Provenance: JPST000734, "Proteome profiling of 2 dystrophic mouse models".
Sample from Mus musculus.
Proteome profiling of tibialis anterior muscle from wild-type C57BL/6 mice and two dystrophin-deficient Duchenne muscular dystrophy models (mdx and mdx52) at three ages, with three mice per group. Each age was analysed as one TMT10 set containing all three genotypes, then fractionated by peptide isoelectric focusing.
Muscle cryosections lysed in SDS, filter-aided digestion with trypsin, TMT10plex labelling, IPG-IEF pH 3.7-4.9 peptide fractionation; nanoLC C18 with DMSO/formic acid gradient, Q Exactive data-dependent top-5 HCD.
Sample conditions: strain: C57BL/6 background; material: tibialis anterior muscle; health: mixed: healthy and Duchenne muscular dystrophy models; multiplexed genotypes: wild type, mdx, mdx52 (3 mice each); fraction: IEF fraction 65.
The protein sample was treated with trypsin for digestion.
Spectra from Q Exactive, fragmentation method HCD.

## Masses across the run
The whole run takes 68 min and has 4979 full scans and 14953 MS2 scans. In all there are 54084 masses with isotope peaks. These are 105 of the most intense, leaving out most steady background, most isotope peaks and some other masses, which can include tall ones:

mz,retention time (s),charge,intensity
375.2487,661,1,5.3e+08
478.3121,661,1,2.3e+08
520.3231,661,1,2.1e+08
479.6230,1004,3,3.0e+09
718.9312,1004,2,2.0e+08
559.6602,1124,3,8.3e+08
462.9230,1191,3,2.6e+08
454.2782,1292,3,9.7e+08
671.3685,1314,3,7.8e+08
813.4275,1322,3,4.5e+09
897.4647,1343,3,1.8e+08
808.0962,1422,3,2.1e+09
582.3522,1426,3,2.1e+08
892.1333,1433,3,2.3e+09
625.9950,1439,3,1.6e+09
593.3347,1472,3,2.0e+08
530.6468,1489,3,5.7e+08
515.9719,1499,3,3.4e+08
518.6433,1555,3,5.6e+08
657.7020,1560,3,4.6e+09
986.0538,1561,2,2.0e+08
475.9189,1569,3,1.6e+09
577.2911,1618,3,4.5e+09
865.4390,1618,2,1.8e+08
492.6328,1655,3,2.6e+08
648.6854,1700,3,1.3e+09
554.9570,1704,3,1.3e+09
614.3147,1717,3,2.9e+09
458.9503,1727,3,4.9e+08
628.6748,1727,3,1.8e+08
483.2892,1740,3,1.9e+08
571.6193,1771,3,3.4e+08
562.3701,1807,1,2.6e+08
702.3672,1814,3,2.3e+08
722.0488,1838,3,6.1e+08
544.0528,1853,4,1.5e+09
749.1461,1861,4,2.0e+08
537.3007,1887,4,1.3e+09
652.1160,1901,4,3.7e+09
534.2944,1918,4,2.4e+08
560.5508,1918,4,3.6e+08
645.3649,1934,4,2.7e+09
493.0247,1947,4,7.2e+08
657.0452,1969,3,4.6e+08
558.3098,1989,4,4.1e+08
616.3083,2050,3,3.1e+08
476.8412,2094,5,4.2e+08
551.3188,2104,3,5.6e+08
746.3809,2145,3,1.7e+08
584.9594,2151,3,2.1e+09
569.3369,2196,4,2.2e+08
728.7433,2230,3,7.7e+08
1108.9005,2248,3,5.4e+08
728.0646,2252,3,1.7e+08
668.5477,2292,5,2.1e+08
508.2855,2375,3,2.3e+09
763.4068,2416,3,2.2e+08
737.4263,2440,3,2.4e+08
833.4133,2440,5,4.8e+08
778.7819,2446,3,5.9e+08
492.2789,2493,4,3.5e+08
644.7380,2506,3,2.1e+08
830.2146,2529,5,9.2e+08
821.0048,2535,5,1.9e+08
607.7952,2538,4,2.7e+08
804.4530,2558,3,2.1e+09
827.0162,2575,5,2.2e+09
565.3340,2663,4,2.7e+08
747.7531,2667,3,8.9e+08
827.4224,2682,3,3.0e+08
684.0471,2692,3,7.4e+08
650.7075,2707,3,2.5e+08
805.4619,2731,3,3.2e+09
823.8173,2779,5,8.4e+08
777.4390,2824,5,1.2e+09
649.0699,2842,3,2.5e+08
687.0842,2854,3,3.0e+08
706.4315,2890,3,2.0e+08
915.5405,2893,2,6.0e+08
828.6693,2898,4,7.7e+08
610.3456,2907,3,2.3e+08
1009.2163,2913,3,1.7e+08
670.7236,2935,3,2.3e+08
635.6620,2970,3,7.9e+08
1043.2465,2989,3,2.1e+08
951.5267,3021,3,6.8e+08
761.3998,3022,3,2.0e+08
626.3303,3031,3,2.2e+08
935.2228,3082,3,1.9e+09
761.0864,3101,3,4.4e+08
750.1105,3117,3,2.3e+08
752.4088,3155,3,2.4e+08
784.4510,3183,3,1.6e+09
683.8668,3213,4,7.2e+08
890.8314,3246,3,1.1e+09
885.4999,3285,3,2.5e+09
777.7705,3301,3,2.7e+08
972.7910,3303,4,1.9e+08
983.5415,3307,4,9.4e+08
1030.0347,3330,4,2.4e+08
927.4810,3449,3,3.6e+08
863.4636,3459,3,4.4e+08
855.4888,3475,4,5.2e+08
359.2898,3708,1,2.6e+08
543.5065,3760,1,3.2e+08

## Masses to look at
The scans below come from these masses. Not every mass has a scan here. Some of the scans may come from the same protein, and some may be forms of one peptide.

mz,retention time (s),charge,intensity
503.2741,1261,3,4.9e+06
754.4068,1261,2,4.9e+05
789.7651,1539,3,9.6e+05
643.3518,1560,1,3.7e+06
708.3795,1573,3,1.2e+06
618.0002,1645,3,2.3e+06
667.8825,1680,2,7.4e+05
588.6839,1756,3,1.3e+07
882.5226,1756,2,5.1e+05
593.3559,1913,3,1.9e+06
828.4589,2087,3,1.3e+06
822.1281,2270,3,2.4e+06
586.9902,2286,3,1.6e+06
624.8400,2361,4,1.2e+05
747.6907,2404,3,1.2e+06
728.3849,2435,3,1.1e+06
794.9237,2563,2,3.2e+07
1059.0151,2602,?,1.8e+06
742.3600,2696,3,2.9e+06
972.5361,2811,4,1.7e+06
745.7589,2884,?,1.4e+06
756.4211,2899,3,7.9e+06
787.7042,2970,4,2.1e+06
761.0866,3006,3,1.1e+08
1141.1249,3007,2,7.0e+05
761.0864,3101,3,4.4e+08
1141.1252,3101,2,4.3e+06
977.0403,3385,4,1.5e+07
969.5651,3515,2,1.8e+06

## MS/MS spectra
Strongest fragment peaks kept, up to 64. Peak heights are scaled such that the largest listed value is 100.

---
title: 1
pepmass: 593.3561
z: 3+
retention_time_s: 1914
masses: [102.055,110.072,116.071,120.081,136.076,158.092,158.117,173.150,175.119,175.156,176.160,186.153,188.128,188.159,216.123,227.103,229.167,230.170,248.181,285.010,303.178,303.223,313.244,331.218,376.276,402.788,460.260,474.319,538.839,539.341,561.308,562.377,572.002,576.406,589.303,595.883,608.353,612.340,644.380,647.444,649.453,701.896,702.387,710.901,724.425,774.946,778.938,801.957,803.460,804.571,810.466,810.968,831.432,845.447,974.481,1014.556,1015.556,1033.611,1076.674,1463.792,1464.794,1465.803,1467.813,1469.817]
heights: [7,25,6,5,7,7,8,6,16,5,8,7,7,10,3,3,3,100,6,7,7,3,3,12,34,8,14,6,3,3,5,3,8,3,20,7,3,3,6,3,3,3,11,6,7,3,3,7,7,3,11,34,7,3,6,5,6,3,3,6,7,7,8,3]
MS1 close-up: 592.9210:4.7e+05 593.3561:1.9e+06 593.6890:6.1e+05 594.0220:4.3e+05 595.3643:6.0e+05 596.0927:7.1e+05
Fragment assignments:
intact tag: 230.170
y1: 376.276
b3: 589.303
b2: 460.260
b1: 331.218
b4: 702.387
y3 2+: 402.788
b5: 831.432
y8 2+: 724.425
Imm-E: 102.055
y4 2+: 474.319
b6: 974.481
a3: 561.308
y3: 804.571
a1: 303.223
y5 2+ isotope: 539.341
y5 2+: 538.839
y5: 1076.674
b8 2+: 701.896
Rank 1: [TMT6plex]-TEELEE[Methyl]AK[TMT6plex]K[TMT6plex] 80%; [TMT6plex]-TEELE[Methyl]EAK[TMT6plex]K[TMT6plex] 10%
Localization is not certain.

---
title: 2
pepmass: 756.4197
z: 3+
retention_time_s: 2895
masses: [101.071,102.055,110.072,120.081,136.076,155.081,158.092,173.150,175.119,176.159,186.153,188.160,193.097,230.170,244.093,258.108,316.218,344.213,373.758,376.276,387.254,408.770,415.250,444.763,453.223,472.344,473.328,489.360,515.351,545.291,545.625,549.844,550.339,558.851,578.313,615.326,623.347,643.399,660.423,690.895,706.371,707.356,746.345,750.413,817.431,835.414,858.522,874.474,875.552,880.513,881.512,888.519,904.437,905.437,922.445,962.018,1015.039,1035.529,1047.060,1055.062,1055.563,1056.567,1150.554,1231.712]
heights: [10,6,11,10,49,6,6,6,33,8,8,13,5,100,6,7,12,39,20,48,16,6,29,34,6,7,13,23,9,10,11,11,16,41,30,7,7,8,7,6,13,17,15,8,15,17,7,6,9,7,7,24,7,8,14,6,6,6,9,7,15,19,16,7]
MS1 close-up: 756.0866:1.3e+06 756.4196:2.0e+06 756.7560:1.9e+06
Fragment assignments:
intact tag: 230.170
Imm-Y: 136.076
y7 2+: 558.851
b1: 344.213
y1: 175.119
b3: 578.313
b2: 415.250
y4 2+: 373.758
b4: 707.356
y7-NH3 2+: 550.339
a2: 387.254
a1: 316.218
y7-H2O 2+: 549.844
Imm-Q: 101.071
y2-NH3: 515.351
b14 2+: 1047.060
y5: 875.552
parent-H2O 3+: 750.413
y5-NH3: 858.522
y8: 1231.712
y1-NH3: 158.092
Imm-E: 102.055
Rank 1: [TMT6plex]-NAYEESLDQLETLK[TMT6plex]R 90%

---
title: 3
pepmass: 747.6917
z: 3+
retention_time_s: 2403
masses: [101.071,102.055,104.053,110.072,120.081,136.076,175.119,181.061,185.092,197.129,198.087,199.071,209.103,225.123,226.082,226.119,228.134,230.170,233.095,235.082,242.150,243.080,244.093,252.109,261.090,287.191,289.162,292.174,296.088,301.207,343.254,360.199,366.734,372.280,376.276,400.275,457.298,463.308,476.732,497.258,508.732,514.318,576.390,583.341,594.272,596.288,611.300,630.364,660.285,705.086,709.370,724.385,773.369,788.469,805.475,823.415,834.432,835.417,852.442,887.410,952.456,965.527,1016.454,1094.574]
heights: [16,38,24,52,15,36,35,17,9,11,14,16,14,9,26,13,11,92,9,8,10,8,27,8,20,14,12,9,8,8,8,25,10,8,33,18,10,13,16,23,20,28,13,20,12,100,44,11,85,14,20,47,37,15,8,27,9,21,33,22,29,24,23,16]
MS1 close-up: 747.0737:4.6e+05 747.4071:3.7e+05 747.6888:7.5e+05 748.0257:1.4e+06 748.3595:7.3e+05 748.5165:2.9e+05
Fragment assignments:
b4-CH4SO: 596.288
intact tag: 230.170
b4: 660.285
Imm-H: 110.072
y6: 724.385
y5: 611.300
Imm-E: 102.055
b5: 773.369
y1: 175.119
y7: 852.442
b7-CH4SO: 952.456
b6-CH4SO: 823.415
y3: 360.199
y8: 965.527
Imm-M: 104.053
b7: 1016.454
y4: 497.258
b6: 887.410
y7-NH3: 835.417
b5-CH4SO: 709.370
Imm-Q: 101.071
y9: 1094.574
y2: 289.162
y5-NH3: 594.272
Rank 1: [TMT6plex]-M[Oxidation]EGD[Dehydrated]LNEMEIQLNHANR 80%; [TMT6plex]-M[Oxidation]E[Dehydrated]GDLNEMEIQLNHANR 10%
Localization is not certain.

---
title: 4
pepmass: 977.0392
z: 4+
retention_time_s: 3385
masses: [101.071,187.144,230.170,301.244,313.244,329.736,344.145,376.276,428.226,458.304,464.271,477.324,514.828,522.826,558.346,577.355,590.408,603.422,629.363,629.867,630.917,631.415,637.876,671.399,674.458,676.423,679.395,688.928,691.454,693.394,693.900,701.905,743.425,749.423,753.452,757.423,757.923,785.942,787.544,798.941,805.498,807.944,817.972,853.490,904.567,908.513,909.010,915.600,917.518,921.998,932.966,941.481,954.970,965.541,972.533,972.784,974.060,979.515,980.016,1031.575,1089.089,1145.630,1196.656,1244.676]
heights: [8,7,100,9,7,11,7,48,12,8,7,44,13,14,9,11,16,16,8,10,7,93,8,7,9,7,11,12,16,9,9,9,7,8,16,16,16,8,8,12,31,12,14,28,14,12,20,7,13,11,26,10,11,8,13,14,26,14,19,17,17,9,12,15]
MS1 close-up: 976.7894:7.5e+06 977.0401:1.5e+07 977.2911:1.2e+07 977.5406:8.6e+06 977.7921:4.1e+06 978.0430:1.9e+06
Fragment assignments:
intact tag: 230.170
y7 2+: 631.415
y1: 376.276
y2: 477.324
y5: 805.498
y11 2+: 853.490
y13 2+: 974.060
y12-NH3 2+: 909.010
b13 2+: 980.016
y15 2+: 1089.089
y14 2+: 1031.575
y4: 691.454
b9 2+: 757.923
y3: 590.408
y9 2+: 753.452
parent-NH3 4+: 972.784
y10 2+: 817.972
y6: 904.567
y12 2+: 917.518
parent-H2O 4+: 972.533
y8 2+: 688.928
y12-H2O 2+: 908.513
b2 2+: 329.736
b7 2+: 629.867
y16 2+: 1145.630
b8 2+: 693.900
Imm-Q: 101.071
y13-NH3 2+: 965.541
int(LDD): 344.145
Rank 1: [TMT6plex]-K[TMT6plex]ALQEAHQQTLDDLQAEEDK[TMT6plex]VNTLTK[TMT6plex] with a sodium ion in place of a proton (+21.982 Da); the site is not settled 90%

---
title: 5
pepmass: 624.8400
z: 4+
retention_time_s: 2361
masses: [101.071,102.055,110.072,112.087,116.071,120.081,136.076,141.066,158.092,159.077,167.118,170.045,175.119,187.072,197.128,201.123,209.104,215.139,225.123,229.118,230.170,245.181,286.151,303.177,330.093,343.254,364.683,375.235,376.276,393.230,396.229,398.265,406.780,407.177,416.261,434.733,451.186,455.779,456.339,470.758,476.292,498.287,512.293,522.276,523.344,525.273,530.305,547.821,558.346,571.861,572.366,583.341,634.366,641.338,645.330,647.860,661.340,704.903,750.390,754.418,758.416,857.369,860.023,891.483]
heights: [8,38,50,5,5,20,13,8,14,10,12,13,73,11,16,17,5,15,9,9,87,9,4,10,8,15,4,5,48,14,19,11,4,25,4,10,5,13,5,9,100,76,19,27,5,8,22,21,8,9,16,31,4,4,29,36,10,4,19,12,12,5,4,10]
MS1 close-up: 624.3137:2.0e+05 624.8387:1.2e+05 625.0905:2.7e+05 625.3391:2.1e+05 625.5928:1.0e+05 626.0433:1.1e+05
Fragment assignments:
intact tag: 230.170
y1: 175.119
Imm-H: 110.072
Imm-E: 102.055
y5: 645.330
y4: 530.305
y4-H2O: 512.293
y1-NH3: 158.092
b4 2+: 455.779
y6: 758.416
b3 2+: 398.265
y2: 303.177
Imm-Q: 101.071
Imm-R-NH3: 112.087
y3: 416.261
y2-NH3: 286.151
Rank 1: [TMT6plex]-K[TMT6plex]HADTVAELGEQ[Deamidated]IDNLQR 70%; [TMT6plex]-K[TMT6plex]HADTVAELGEQIDNLQR via the M+1 peak 15%; something unlisted 15%
The extra dalton could be deamidation or an isotope peak.

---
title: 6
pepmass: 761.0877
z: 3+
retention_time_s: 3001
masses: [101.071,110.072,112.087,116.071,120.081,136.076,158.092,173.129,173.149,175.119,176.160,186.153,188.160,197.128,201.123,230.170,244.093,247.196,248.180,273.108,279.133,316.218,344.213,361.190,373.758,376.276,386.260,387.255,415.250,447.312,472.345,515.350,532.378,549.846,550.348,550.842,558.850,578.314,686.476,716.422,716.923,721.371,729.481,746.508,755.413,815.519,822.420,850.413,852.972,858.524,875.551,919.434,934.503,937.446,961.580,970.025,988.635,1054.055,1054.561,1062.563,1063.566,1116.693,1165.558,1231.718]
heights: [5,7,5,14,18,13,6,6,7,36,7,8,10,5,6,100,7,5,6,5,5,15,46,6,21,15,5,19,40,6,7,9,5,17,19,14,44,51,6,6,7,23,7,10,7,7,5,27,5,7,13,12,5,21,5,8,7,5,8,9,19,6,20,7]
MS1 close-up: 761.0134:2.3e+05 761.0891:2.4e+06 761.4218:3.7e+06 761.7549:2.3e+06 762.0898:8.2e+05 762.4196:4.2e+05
Relative to scan 2, this peptide measures about 14.00 Da heavier. The peaks in common include scan 2's b1, b2, b3, y1, y4 2+, y5, y7 2+ and y8. Moved by the same mass: scan 2's b4 to 721.371.
Fragment assignments:
intact tag: 230.170
b3: 578.314
b1: 344.213
y7 2+: 558.850
b2: 415.250
y1: 175.119
b5: 850.413
b4: 721.371
b6: 937.446
y4 2+: 373.758
b8: 1165.558
a2: 387.255
y7-H2O 2+ isotope: 550.348
y7-H2O 2+: 549.846
a1: 316.218
y5: 875.551
Imm-Y: 136.076
b6-H2O: 919.434
y4: 746.508
y2-NH3: 515.350
parent-NH3 3+: 755.413
y10 2+ isotope: 716.923
y6: 988.635
y8: 1231.718
y5-NH3: 858.524
y4-NH3: 729.481
int(DQ): 244.093
y7: 1116.693
int(SL-CO): 173.129
y1-NH3: 158.092
int(SL): 201.123
y10 2+: 716.422
Imm-Q: 101.071
int(E[Methyl]E): 273.108
y2: 532.378
a5: 822.420
Imm-R-NH3: 112.087
Rank 1: [TMT6plex]-NAYE[Methyl]ESLDQLETLK[TMT6plex]R 90%

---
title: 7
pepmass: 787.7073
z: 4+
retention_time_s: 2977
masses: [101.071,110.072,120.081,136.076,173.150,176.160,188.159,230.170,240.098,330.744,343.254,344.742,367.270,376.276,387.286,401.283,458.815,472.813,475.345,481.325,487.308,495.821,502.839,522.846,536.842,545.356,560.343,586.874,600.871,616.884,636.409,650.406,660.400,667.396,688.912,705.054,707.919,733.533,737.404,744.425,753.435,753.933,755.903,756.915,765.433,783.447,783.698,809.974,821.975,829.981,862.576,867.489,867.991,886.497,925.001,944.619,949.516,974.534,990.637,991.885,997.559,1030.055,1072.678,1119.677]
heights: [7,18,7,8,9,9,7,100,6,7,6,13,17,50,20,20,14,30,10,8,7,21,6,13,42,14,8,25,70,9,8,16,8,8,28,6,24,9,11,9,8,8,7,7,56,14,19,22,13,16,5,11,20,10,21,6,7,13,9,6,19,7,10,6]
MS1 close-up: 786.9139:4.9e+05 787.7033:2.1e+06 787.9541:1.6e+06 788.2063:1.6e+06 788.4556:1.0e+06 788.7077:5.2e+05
Fragment assignments:
intact tag: 230.170
b6 2+: 600.871
b9 2+: 765.433
y1: 376.276
b5 2+: 536.842
b4 2+: 472.813
y8 2+: 688.912
b8 2+: 707.919
y10 2+: 809.974
y12 2+: 925.001
y4 2+: 495.821
b3 2+: 401.283
y11 2+ isotope: 867.991
parent-NH3 4+ isotope: 783.698
y2 2+: 367.270
b7 2+: 650.406
parent-NH3 4+: 783.447
b2 2+: 344.742
y13 2+: 974.534
b10 2+: 821.975
y11 2+: 867.489
b11 2+: 886.497
b5: 1072.678
y2: 733.533
y6 2+: 616.884
y4: 990.637
y9-H2O 2+: 744.425
y5 2+: 560.343
y9 2+ isotope: 753.933
y7 2+: 660.400
y9 2+: 753.435
b13-H2O 2+: 949.516
y4-NH3 2+: 487.308
b9-NH3 2+: 756.915
y14-NH3 2+: 1030.055
Imm-Q: 101.071
b4: 944.619
y5: 1119.677
y3: 862.576
Rank 1: [TMT6plex]-TK[TMT6plex]LE[Methyl]QQVDDLEGSLEQEK[TMT6plex]K[TMT6plex] 90%

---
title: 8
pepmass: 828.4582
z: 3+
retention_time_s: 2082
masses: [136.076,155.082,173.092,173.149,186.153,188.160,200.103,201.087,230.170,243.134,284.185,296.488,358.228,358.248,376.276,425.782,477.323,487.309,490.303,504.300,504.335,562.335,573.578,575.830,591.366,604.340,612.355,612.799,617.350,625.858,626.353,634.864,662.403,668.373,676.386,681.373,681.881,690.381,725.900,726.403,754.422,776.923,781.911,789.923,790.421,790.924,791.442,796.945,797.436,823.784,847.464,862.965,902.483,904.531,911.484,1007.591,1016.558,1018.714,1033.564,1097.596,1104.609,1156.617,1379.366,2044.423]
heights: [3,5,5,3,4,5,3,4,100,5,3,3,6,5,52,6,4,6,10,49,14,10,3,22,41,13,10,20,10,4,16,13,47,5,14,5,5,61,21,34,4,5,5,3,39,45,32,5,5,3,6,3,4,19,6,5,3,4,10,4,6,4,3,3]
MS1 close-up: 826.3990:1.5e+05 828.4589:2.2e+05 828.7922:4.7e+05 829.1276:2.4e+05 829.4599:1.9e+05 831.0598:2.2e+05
Fragment assignments:
intact tag: 230.170
b7 2+: 690.381
y1: 376.276
b4 2+: 504.300
y4: 662.403
b9 2+ isotope: 790.924
y3: 591.366
b9 2+: 790.421
b8 2+ isotope: 726.403
y5: 791.442
b5 2+: 575.830
b8 2+: 725.900
y6: 904.531
b6 2+: 626.353
y2: 504.335
b6-H2O 2+: 617.350
y7: 1033.564
b11 2+: 911.484
y8: 1104.609
b1: 358.228
y2-NH3: 487.309
int(AE-CO): 173.092
b9-NH3 2+: 781.911
b4: 1007.591
b7-H2O 2+ isotope: 681.881
b7-H2O 2+: 681.373
int(EL): 243.134
b2 2+: 358.248
b11-H2O 2+: 902.483
int(AE): 201.087
Imm-Y: 136.076
int(QA): 200.103
Rank 1: [TMT6plex]-QK[TMT6plex]YEE[Methyl]TQAELEASQK[TMT6plex] 90%

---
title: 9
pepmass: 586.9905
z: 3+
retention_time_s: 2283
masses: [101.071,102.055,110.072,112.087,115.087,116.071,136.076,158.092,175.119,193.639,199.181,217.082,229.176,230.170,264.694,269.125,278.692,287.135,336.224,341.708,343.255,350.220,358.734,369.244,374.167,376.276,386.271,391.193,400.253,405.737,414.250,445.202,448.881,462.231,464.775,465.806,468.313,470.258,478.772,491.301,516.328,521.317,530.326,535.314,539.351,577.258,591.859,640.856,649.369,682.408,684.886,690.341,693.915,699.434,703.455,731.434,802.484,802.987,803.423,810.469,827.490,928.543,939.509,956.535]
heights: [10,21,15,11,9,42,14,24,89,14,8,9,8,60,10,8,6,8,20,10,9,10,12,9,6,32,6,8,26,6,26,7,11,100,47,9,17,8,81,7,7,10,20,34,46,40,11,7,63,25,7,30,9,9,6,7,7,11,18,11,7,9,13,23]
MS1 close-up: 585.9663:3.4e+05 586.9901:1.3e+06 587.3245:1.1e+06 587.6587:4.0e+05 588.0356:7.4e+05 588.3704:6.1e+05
Fragment assignments:
y4: 462.231
y1: 175.119
b6 2+: 478.772
b9 2+: 649.369
intact tag: 230.170
b3-NH3: 539.351
y5: 577.258
b7 2+: 535.314
y6: 690.341
b5 2+: 414.250
b4-NH3: 682.408
y1-NH3: 158.092
b6: 956.535
Imm-E: 102.055
y7: 803.423
b2-NH3: 468.313
b1 2+: 193.639
b6-NH3: 939.509
b8 2+: 591.859
b5-NH3: 810.469
Imm-R-NH3: 112.087
Imm-Q: 101.071
b4-NH3 2+: 341.708
b4 2+: 350.220
a6: 928.543
int(SE): 217.082
b4: 699.434
y3: 391.193
b6-NH3 2+: 470.258
y2-NH3: 287.135
b5: 827.490
y4-NH3: 445.202
b9-NH3 2+: 640.856
b10 2+: 684.886
b3 2+: 278.692
b5-NH3 2+: 405.737
y3-NH3: 374.167
b1: 386.271
Rank 1: [TMT6plex]-RVAE[Methyl]QELLDASER 90%

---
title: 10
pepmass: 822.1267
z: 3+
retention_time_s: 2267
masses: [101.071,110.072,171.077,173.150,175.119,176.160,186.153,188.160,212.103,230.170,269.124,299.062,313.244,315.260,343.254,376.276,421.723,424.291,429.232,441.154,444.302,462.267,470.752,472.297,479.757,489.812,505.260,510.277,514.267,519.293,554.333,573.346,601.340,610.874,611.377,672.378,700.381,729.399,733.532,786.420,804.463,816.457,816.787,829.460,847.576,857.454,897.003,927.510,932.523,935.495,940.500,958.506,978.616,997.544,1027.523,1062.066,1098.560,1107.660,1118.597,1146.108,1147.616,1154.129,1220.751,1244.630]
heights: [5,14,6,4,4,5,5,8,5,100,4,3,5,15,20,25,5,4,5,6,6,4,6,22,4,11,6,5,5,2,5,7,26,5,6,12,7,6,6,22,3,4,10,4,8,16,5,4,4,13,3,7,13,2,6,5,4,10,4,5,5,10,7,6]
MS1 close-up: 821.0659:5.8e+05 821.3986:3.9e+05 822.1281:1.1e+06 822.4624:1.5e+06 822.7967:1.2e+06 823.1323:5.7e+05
Fragment assignments:
intact tag: 230.170
b3: 601.340
y1: 376.276
b2: 472.297
b6: 786.420
b1: 343.254
b7: 857.454
a1: 315.260
y4: 978.616
b4: 672.378
y4 2+: 489.812
parent-NH3 3+ isotope: 816.787
y5: 1107.660
y3: 847.576
b8: 958.506
y6: 1220.751
a3: 573.346
a2: 444.302
b5: 729.399
b11: 1244.630
b9-H2O: 1027.523
y6 2+ isotope: 611.377
y2: 733.532
y5 2+: 554.333
y13 2+: 897.003
Imm-Q: 101.071
y6 2+: 610.874
y3 2+: 424.291
y14 2+: 932.523
parent-NH3 3+: 816.457
b10-H2O: 1098.560
a7: 829.460
y10 2+: 804.463
b8-H2O: 940.500
Rank 1: [TMT6plex]-LEEAGGATSAQIEMNK[TMT6plex]K[TMT6plex] 99%

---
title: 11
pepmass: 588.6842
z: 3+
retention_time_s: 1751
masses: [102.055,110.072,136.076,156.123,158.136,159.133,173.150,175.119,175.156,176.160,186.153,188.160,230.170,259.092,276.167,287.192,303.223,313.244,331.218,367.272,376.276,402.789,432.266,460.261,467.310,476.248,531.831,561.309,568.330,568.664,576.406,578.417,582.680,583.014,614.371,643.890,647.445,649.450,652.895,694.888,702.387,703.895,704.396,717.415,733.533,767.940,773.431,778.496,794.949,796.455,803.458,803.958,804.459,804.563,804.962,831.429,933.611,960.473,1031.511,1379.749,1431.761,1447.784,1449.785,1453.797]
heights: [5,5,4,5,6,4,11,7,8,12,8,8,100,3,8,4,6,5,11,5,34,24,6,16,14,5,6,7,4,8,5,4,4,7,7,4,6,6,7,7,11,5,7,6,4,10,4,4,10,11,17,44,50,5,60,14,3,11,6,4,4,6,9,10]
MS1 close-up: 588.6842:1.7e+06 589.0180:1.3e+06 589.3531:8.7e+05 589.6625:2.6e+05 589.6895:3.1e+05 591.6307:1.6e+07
Fragment assignments:
intact tag: 230.170
y1: 376.276
y3 2+: 402.789
b2: 460.261
y4 2+: 467.310
b5: 831.429
b4: 702.387
b6: 960.473
b1: 331.218
b8 2+: 694.888
y7 2+: 652.895
parent-NH3 3+: 583.014
a3: 561.309
a1: 303.223
y8 2+: 717.415
b7: 1031.511
y5 2+: 531.831
a2: 432.266
y2 2+: 367.272
Imm-E: 102.055
y3: 804.563
y2: 733.533
parent-H2O 3+: 582.680
y7-H2O 2+: 643.890
y4: 933.611
Rank 1: [TMT6plex]-TEELEEAK[TMT6plex]K[TMT6plex] 99%

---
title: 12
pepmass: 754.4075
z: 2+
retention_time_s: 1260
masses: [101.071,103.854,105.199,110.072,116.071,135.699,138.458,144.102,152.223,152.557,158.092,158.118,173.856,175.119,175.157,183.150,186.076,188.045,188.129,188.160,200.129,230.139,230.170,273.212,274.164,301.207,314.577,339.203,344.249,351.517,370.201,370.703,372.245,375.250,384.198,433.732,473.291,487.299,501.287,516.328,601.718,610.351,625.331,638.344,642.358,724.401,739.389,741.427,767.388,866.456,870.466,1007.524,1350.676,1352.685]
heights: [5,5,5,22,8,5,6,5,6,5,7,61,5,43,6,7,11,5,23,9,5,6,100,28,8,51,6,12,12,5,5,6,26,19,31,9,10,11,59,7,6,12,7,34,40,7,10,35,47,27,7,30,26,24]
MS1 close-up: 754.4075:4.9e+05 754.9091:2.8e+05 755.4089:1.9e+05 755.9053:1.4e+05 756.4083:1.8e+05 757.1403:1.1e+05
Fragment assignments:
intact tag: 230.170
b3: 501.287
b1: 301.207
b5: 767.388
y1: 175.119
y5: 642.358
y6: 741.427
b4: 638.344
b5 2+: 384.198
y8: 1007.524
a1: 273.212
b6: 866.456
b2: 372.245
Imm-H: 110.072
int(PLQ): 339.203
a4: 610.351
a2: 344.249
a5: 739.389
a3: 473.291
b6 2+: 433.732
y1-NH3: 158.092
y6-NH3: 724.401
y5-NH3: 625.331
y7: 870.466
Imm-Q: 101.071
Rank 1: [TMT6plex]-AAEHEVPLQER 99%

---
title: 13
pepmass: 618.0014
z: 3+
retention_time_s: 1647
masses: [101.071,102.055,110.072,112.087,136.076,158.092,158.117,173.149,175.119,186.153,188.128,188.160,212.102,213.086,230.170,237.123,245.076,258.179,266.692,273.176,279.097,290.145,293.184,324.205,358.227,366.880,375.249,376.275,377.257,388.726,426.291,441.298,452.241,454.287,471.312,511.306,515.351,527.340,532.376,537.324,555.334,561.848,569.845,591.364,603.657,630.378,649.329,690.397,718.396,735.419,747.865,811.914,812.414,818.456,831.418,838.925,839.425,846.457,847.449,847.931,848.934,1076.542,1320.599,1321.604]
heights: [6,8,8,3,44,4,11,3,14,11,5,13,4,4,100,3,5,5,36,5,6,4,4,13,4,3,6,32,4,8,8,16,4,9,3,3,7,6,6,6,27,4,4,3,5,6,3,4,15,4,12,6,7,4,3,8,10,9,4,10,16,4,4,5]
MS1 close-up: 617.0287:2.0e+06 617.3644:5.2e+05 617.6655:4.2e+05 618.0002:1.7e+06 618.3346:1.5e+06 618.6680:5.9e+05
Fragment assignments:
intact tag: 230.170
Imm-Y: 136.076
y2 2+: 266.692
y1: 376.275
b3: 555.334
b4: 718.396
y3 2+: 324.205
b5: 846.457
b2: 454.287
Imm-E: 102.055
y4 2+: 388.726
a2: 426.291
y2-NH3: 515.351
y2: 532.376
b3-H2O: 537.324
Imm-Q: 101.071
a3: 527.340
y3-NH3: 630.378
y2-NH3 2+: 258.179
a5: 818.456
a4: 690.397
b7: 1076.542
y8 2+: 649.329
Imm-R-NH3: 112.087
Rank 1: [TMT6plex]-E[Dehydrated]LTYQTEEDRK[TMT6plex] 80%; [TMT6plex]-ELT[Dehydrated]YQTEEDRK[TMT6plex] 10%
Localization is not certain.

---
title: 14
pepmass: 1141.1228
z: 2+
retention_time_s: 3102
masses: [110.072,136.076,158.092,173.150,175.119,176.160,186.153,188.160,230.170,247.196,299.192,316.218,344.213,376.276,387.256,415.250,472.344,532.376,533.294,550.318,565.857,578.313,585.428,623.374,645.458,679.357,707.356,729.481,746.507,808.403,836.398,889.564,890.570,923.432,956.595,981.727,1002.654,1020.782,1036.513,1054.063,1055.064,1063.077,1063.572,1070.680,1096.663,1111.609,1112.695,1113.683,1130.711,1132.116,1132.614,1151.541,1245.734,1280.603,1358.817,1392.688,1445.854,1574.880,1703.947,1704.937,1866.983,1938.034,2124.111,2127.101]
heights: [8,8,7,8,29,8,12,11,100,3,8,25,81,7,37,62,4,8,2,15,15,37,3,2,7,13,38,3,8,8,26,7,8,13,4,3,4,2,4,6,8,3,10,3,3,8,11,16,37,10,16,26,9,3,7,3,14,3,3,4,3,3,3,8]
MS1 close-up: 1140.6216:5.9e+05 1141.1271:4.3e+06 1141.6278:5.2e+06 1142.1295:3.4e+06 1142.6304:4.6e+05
The same neutral mass as scan 6, at another charge, but 2 min later. A modification may sit on another residue here, which would move the fragments between the two sites. Recurring here: that scan's b1, b2, b3, y1, y2 and y4.
Fragment assignments:
intact tag: 230.170
b1: 344.213
b2: 415.250
b4: 707.356
y7: 1130.711
a2: 387.256
b3: 578.313
y1: 175.119
b5: 836.398
b8: 1151.541
a1: 316.218
y7-NH3: 1113.683
parent-NH3 2+: 1132.614
a3: 550.318
y7 2+: 565.857
y10: 1445.854
b6: 923.432
a4: 679.357
y7-H2O: 1112.695
parent-H2O 2+: 1132.116
y8: 1245.734
a5: 808.403
y2: 532.376
Imm-Y: 136.076
y4: 746.507
y5 isotope: 890.570
y3: 645.458
y9: 1358.817
y5: 889.564
y1-NH3: 158.092
b14 2+: 1054.063
y6: 1002.654
b7: 1036.513
y12 isotope: 1704.937
y14: 1938.034
y4-NH3: 729.481
b10: 1392.688
y13: 1866.983
y11: 1574.880
y12: 1703.947
y8 2+: 623.374
Rank 1: [TMT6plex]-NAYEESLDQLE[Methyl]TLK[TMT6plex]R 90%

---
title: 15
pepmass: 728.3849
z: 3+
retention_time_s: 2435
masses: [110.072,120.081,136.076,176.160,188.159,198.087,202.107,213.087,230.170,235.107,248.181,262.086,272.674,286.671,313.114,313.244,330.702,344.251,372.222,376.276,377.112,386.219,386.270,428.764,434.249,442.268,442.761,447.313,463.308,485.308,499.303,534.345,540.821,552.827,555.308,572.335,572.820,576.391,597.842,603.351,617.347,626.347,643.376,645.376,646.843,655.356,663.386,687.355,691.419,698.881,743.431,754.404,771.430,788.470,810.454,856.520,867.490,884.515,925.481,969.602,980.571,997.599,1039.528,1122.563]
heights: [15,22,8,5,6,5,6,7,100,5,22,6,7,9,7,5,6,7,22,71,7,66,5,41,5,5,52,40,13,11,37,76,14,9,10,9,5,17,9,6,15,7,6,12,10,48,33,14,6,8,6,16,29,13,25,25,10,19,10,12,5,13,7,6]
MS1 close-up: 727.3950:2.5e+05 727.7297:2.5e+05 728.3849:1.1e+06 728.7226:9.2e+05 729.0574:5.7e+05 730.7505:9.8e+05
Fragment assignments:
intact tag: 230.170
y3: 534.345
y1: 376.276
b5 2+: 386.219
b6 2+: 442.761
y2: 447.313
b7 2+: 499.303
y4: 663.386
b5: 771.430
a6: 856.520
y5: 810.454
Imm-F: 120.081
b6: 884.515
b5-NH3: 754.404
b10 2+: 687.355
b7: 997.599
a7: 969.602
y4-H2O: 645.376
b6-NH3: 867.490
b3-NH3: 555.308
y6: 925.481
b3 2+: 286.671
b3: 572.335
int(M[Oxidation]ND): 377.112
b4-NH3: 626.347
y7: 1039.528
a5: 743.431
b4: 643.376
int(M[Oxidation]N): 262.086
y8-CH4SO: 1122.563
b6-NH3 2+: 434.249
b7-NH3: 980.571
b8 2+: 572.820
b1: 386.270
Rank 1: [TMT6plex]-RGEAQLLM[Oxidation]NDFESAK[TMT6plex] 90%

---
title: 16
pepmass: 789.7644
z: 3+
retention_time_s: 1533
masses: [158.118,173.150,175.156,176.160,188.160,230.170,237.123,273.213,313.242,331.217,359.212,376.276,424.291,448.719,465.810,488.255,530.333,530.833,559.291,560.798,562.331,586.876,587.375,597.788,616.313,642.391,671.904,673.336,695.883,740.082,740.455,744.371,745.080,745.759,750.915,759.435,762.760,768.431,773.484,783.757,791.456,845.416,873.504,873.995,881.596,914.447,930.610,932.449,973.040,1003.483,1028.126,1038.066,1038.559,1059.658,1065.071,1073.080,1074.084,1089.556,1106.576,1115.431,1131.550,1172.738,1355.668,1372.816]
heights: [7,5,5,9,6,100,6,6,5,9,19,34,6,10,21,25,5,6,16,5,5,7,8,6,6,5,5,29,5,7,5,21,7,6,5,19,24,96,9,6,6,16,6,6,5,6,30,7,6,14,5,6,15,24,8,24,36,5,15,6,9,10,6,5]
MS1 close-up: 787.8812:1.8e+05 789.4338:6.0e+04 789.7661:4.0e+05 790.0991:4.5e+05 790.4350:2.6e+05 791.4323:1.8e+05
Against scan 10, the neutral mass is about 97.09 Da lighter. Recurring here: scan 10's y1 and y3 2+. Moved by the same mass, divided by the ion's charge: that scan's y6 2+ to 562.331 (y5 2+ here).
Fragment assignments:
intact tag: 230.170
parent-CH4SO 3+: 768.431
y1: 376.276
y4-CH4SO: 930.610
b5: 673.336
b2: 488.255
y5-CH4SO: 1059.658
b6: 744.371
b1: 359.212
b3: 559.291
b7: 845.416
b9: 1003.483
y6-CH4SO: 1172.738
b10: 1131.550
a1: 331.217
b8: 932.449
parent-H2O 3+: 783.757
b12-H2O: 1355.668
y3 2+: 424.291
y5-CH4SO 2+ isotope: 530.833
b8-H2O: 914.447
b4: 616.313
y5-CH4SO 2+: 530.333
y5 2+: 562.331
Rank 1: [TMT6plex]-EEAGGATSAQIEM[Oxidation]NK[TMT6plex]K[TMT6plex] 99%

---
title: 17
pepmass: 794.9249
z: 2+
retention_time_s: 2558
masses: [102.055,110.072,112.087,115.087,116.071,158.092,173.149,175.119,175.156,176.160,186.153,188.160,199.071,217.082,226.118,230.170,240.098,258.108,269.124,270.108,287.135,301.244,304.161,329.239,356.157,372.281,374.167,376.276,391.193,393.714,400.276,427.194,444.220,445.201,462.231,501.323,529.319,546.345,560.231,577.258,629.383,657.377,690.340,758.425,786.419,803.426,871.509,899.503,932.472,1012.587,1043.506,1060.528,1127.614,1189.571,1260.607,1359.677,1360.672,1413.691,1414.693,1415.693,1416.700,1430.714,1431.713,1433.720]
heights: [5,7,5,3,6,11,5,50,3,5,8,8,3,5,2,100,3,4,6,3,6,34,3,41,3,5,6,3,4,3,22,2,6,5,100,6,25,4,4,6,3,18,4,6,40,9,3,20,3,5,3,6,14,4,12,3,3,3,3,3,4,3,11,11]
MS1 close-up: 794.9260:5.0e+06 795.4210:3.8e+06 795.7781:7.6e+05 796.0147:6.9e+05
Compared with scan 9, this peptide measures about 170.11 Da lighter. The peaks in common include scan 9's y1, y3, y4, y5, y6 and y7. Moved by the same mass: scan 9's b4 to 529.319 (b3 here), b5 to 657.377 (b4 here), b6 to 786.419 (b5 here).
Fragment assignments:
y4: 462.231
intact tag: 230.170
y1: 175.119
b1: 329.239
b5: 786.419
a1: 301.244
b3: 529.319
b2: 400.276
b6: 899.503
b4: 657.377
b8: 1127.614
y11: 1260.607
y1-NH3: 158.092
y7: 803.426
a5: 758.425
y3-NH3: 374.167
y5: 577.258
a3: 501.323
y4-H2O: 444.220
y2-NH3: 287.135
y9: 1060.528
Imm-R-NH3: 112.087
int(SE): 217.082
a2: 372.281
b7: 1012.587
Imm-E: 102.055
y4-NH3: 445.201
int(EQ): 258.108
y3: 391.193
y10: 1189.571
y6: 690.340
y5-NH3: 560.231
a4: 629.383
y8: 932.472
y2: 304.161
y9-NH3: 1043.506
int(SE-H2O): 199.071
a6: 871.509
int(EQ-H2O): 240.098
Rank 1: [TMT6plex]-VAEQELLDASER 99%

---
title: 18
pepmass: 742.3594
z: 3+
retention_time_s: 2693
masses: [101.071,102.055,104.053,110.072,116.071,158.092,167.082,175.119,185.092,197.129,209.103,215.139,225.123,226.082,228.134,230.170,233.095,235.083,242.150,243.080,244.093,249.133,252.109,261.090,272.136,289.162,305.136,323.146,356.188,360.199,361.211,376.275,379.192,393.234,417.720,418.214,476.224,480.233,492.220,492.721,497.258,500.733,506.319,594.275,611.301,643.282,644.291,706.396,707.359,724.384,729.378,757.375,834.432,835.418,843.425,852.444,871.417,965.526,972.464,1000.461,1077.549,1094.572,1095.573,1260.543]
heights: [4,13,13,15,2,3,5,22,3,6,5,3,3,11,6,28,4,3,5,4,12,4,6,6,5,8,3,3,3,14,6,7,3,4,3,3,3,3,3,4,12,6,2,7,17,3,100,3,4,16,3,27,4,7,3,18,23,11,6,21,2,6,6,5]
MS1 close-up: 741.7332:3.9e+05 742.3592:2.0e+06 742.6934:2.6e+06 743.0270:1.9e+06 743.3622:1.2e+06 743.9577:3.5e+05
Fragment assignments:
b4: 644.291
intact tag: 230.170
b5: 757.375
b6: 871.417
y1: 175.119
b7: 1000.461
y7: 852.444
y5: 611.301
y6: 724.384
Imm-H: 110.072
y3: 360.199
Imm-E: 102.055
Imm-M: 104.053
y4: 497.258
int(NE): 244.093
int(NE-H2O): 226.082
y8: 965.526
y2: 289.162
y7-NH3: 835.418
y5-NH3: 594.275
int(EM): 261.090
b1: 361.211
y9 isotope: 1095.573
int(LN): 228.134
a7: 972.464
int(NH): 252.109
y9: 1094.572
int(IQ): 242.150
y2-NH3: 272.136
b9: 1260.543
int(HA): 209.103
int(EM-CO): 233.095
int(EM-H2O): 243.080
Imm-Q: 101.071
y4 2+: 249.133
y6-NH3: 707.359
y4-NH3: 480.233
y1-NH3: 158.092
int(NHA): 323.146
a6: 843.425
y7-NH3 2+: 418.214
a5: 729.378
y9-NH3: 1077.549
Rank 1: [TMT6plex]-MEGD[Dehydrated]LNEMEIQLNHANR 80%; [TMT6plex]-ME[Dehydrated]GDLNEMEIQLNHANR 10%
Localization is not certain.

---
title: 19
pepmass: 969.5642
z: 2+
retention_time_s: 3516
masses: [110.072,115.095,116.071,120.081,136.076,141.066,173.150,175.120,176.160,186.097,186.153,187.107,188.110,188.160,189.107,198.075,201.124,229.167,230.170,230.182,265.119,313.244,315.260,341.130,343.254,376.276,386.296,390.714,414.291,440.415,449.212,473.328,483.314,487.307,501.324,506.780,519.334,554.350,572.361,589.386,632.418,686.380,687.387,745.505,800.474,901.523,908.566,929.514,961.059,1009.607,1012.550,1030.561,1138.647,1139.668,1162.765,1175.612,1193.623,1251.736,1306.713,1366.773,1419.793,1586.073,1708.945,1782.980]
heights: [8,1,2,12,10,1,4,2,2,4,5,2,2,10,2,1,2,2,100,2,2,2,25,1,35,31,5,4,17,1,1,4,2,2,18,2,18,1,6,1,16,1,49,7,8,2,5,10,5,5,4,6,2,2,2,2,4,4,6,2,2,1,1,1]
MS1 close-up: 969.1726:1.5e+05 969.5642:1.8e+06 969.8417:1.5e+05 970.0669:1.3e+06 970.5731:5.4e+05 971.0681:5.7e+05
Fragment assignments:
intact tag: 230.170
b5: 687.387
b1: 343.254
y1: 376.276
a1: 315.260
b3: 501.324
y2: 519.334
b2: 414.291
y3: 632.418
Imm-Y: 136.076
b7: 929.514
b6: 800.474
y4: 745.505
b4: 572.361
b8: 1030.561
b10: 1306.713
parent-NH3 2+: 961.059
y6: 1009.607
a2: 386.296
y5: 908.566
a3: 473.328
b9: 1193.623
b8-H2O: 1012.550
y8: 1251.736
y7: 1138.647
y9: 1366.773
b9-H2O: 1175.612
int(TY): 265.119
a7: 901.523
b11: 1419.793
b3-H2O: 483.314
b4-H2O: 554.350
Rank 1: [TMT6plex]-LASADIETYLLE[Methyl]K[TMT6plex] 90%

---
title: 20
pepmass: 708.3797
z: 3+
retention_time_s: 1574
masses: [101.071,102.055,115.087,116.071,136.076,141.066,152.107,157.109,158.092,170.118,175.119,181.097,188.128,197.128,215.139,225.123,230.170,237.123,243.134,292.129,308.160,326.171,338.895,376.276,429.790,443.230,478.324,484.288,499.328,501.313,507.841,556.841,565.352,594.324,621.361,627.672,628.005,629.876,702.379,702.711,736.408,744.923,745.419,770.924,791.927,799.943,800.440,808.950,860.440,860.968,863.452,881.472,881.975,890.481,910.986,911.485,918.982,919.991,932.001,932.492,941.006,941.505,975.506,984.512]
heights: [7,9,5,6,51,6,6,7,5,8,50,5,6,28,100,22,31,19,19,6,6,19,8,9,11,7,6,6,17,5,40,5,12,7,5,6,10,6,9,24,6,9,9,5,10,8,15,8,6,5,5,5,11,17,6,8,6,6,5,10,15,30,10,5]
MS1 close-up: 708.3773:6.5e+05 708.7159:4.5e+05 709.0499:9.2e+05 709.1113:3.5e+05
Fragment assignments:
a2: 215.139
Imm-Y: 136.076
y1: 175.119
y6 2+: 507.841
intact tag: 230.170
y13 2+ isotope: 941.505
parent-NH3 3+: 702.711
b2-H2O: 225.123
b2: 243.134
b3-H2O: 326.171
y6-NH3 2+: 499.328
y12 2+: 890.481
y11-NH3 2+: 800.440
y13 2+: 941.006
y7 2+: 565.352
y5 2+: 429.790
y12-NH3 2+: 881.975
y13-NH3 2+: 932.492
y13 3+ isotope: 628.005
y10 2+ isotope: 745.419
a1: 102.055
parent-H2O 3+: 702.379
y10 2+: 744.923
y11 2+: 808.950
y11-H2O 2+: 799.943
y1-H2O: 157.109
Imm-Q: 101.071
y13 3+: 627.672
y10-NH3 2+: 736.408
y4-NH3: 484.288
y8 2+: 629.876
int(YQ): 292.129
y13-H2O 2+: 932.001
y4: 501.313
y12-H2O 2+: 881.472
y8-NH3 2+: 621.361
y7-NH3 2+: 556.841
y1-NH3: 158.092
Rank 1: ELTYQTEEDRK[TMT6plex]NVLR 99%

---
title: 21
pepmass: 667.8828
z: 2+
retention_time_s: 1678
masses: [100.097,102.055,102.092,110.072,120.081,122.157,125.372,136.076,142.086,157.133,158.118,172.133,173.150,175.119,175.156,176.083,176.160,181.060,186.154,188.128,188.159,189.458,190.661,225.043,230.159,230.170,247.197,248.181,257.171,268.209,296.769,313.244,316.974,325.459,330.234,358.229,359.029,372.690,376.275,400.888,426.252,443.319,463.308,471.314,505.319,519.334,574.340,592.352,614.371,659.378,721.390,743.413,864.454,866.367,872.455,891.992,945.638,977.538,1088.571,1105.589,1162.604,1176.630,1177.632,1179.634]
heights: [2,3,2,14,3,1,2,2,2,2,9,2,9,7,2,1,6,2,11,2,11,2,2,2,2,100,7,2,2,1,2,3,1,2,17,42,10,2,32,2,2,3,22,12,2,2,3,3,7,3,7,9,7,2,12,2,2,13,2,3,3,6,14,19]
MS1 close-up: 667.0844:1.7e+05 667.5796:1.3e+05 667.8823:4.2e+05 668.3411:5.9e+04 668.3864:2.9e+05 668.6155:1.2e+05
Fragment assignments:
intact tag: 230.170
b1: 358.229
y1: 376.275
y2: 463.308
a1: 330.234
y6: 977.538
b2: 471.314
b5: 872.455
b4: 743.413
b3: 614.371
y5: 864.454
y4: 721.390
y3: 592.352
Imm-E: 102.055
y3-H2O: 574.340
a2: 443.319
Rank 1: [TMT6plex]-QLE[Methyl]EESK[TMT6plex] 90%

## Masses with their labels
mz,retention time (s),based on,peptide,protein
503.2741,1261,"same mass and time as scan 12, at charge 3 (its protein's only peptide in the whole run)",[TMT6plex]-AAEHEVPLQER,Relch (rests on one peptide)
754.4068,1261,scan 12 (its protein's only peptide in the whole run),[TMT6plex]-AAEHEVPLQER,Relch (rests on one peptide)
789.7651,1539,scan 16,[TMT6plex]-EEAGGATSAQIEM[Oxidation]NK[TMT6plex]K[TMT6plex],Myh4 (or a close relative)
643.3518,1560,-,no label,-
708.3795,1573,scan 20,ELTYQTEEDRK[TMT6plex]NVLR,Myh4 (or a close relative)
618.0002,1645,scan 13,[TMT6plex]-E[Dehydrated]LTYQTEEDRK[TMT6plex] (site uncertain),Myh4 (or a close relative)
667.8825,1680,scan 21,[TMT6plex]-QLE[Methyl]EESK[TMT6plex],Myh4 (or a close relative)
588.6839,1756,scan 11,[TMT6plex]-TEELEEAK[TMT6plex]K[TMT6plex],Myh4 (or a close relative)
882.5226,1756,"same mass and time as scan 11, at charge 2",[TMT6plex]-TEELEEAK[TMT6plex]K[TMT6plex],Myh4 (or a close relative)
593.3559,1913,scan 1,[TMT6plex]-TEELEE[Methyl]AK[TMT6plex]K[TMT6plex] (site uncertain),Myh4 (or a close relative)
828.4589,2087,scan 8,[TMT6plex]-QK[TMT6plex]YEE[Methyl]TQAELEASQK[TMT6plex],Myh4
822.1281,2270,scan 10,[TMT6plex]-LEEAGGATSAQIEMNK[TMT6plex]K[TMT6plex],Myh4 (or a close relative)
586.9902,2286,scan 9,[TMT6plex]-RVAE[Methyl]QELLDASER,Myh4
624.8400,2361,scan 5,[TMT6plex]-K[TMT6plex]HADTVAELGEQ[Deamidated]IDNLQR (uncertain),a variant or close relative of Myh4
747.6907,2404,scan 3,[TMT6plex]-M[Oxidation]EGD[Dehydrated]LNEMEIQLNHANR (site uncertain),Myh4 (or a close relative)
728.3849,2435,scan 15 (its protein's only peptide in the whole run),[TMT6plex]-RGEAQLLM[Oxidation]NDFESAK[TMT6plex],Fkbp5 (rests on one peptide)
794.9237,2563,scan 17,[TMT6plex]-VAEQELLDASER,Myh4
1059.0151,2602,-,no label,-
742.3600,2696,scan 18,[TMT6plex]-MEGD[Dehydrated]LNEMEIQLNHANR (site uncertain),Myh4 (or a close relative)
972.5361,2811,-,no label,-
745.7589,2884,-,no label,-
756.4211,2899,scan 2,[TMT6plex]-NAYEESLDQLETLK[TMT6plex]R,Myh4 (or a close relative)
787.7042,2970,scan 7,[TMT6plex]-TK[TMT6plex]LE[Methyl]QQVDDLEGSLEQEK[TMT6plex]K[TMT6plex],Myh4 (or a close relative)
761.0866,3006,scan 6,[TMT6plex]-NAYE[Methyl]ESLDQLETLK[TMT6plex]R,Myh4 (or a close relative)
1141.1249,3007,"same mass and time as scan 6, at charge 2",[TMT6plex]-NAYE[Methyl]ESLDQLETLK[TMT6plex]R,Myh4 (or a close relative)
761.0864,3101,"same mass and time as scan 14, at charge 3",[TMT6plex]-NAYEESLDQLE[Methyl]TLK[TMT6plex]R,Myh4 (or a close relative)
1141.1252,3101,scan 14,[TMT6plex]-NAYEESLDQLE[Methyl]TLK[TMT6plex]R,Myh4 (or a close relative)
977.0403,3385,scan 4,[TMT6plex]-K[TMT6plex]ALQEAHQQTLDDLQAEEDK[TMT6plex]VNTLTK[TMT6plex] with a sodium ion in place of a proton (+21.982 Da); the site is not settled,Myh4 (or a close relative)
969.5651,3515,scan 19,[TMT6plex]-LASADIETYLLE[Methyl]K[TMT6plex],Myh4 (or a close relative)

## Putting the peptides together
- Scans 1, 2, 3, 4, 5, 6, 7, 8, 9, 10, 11, 13, 14, 16, 17, 18, 19, 20 and 21: 15 peptides of Myosin-4 (Myh4, Q5SX39) or of its close relatives.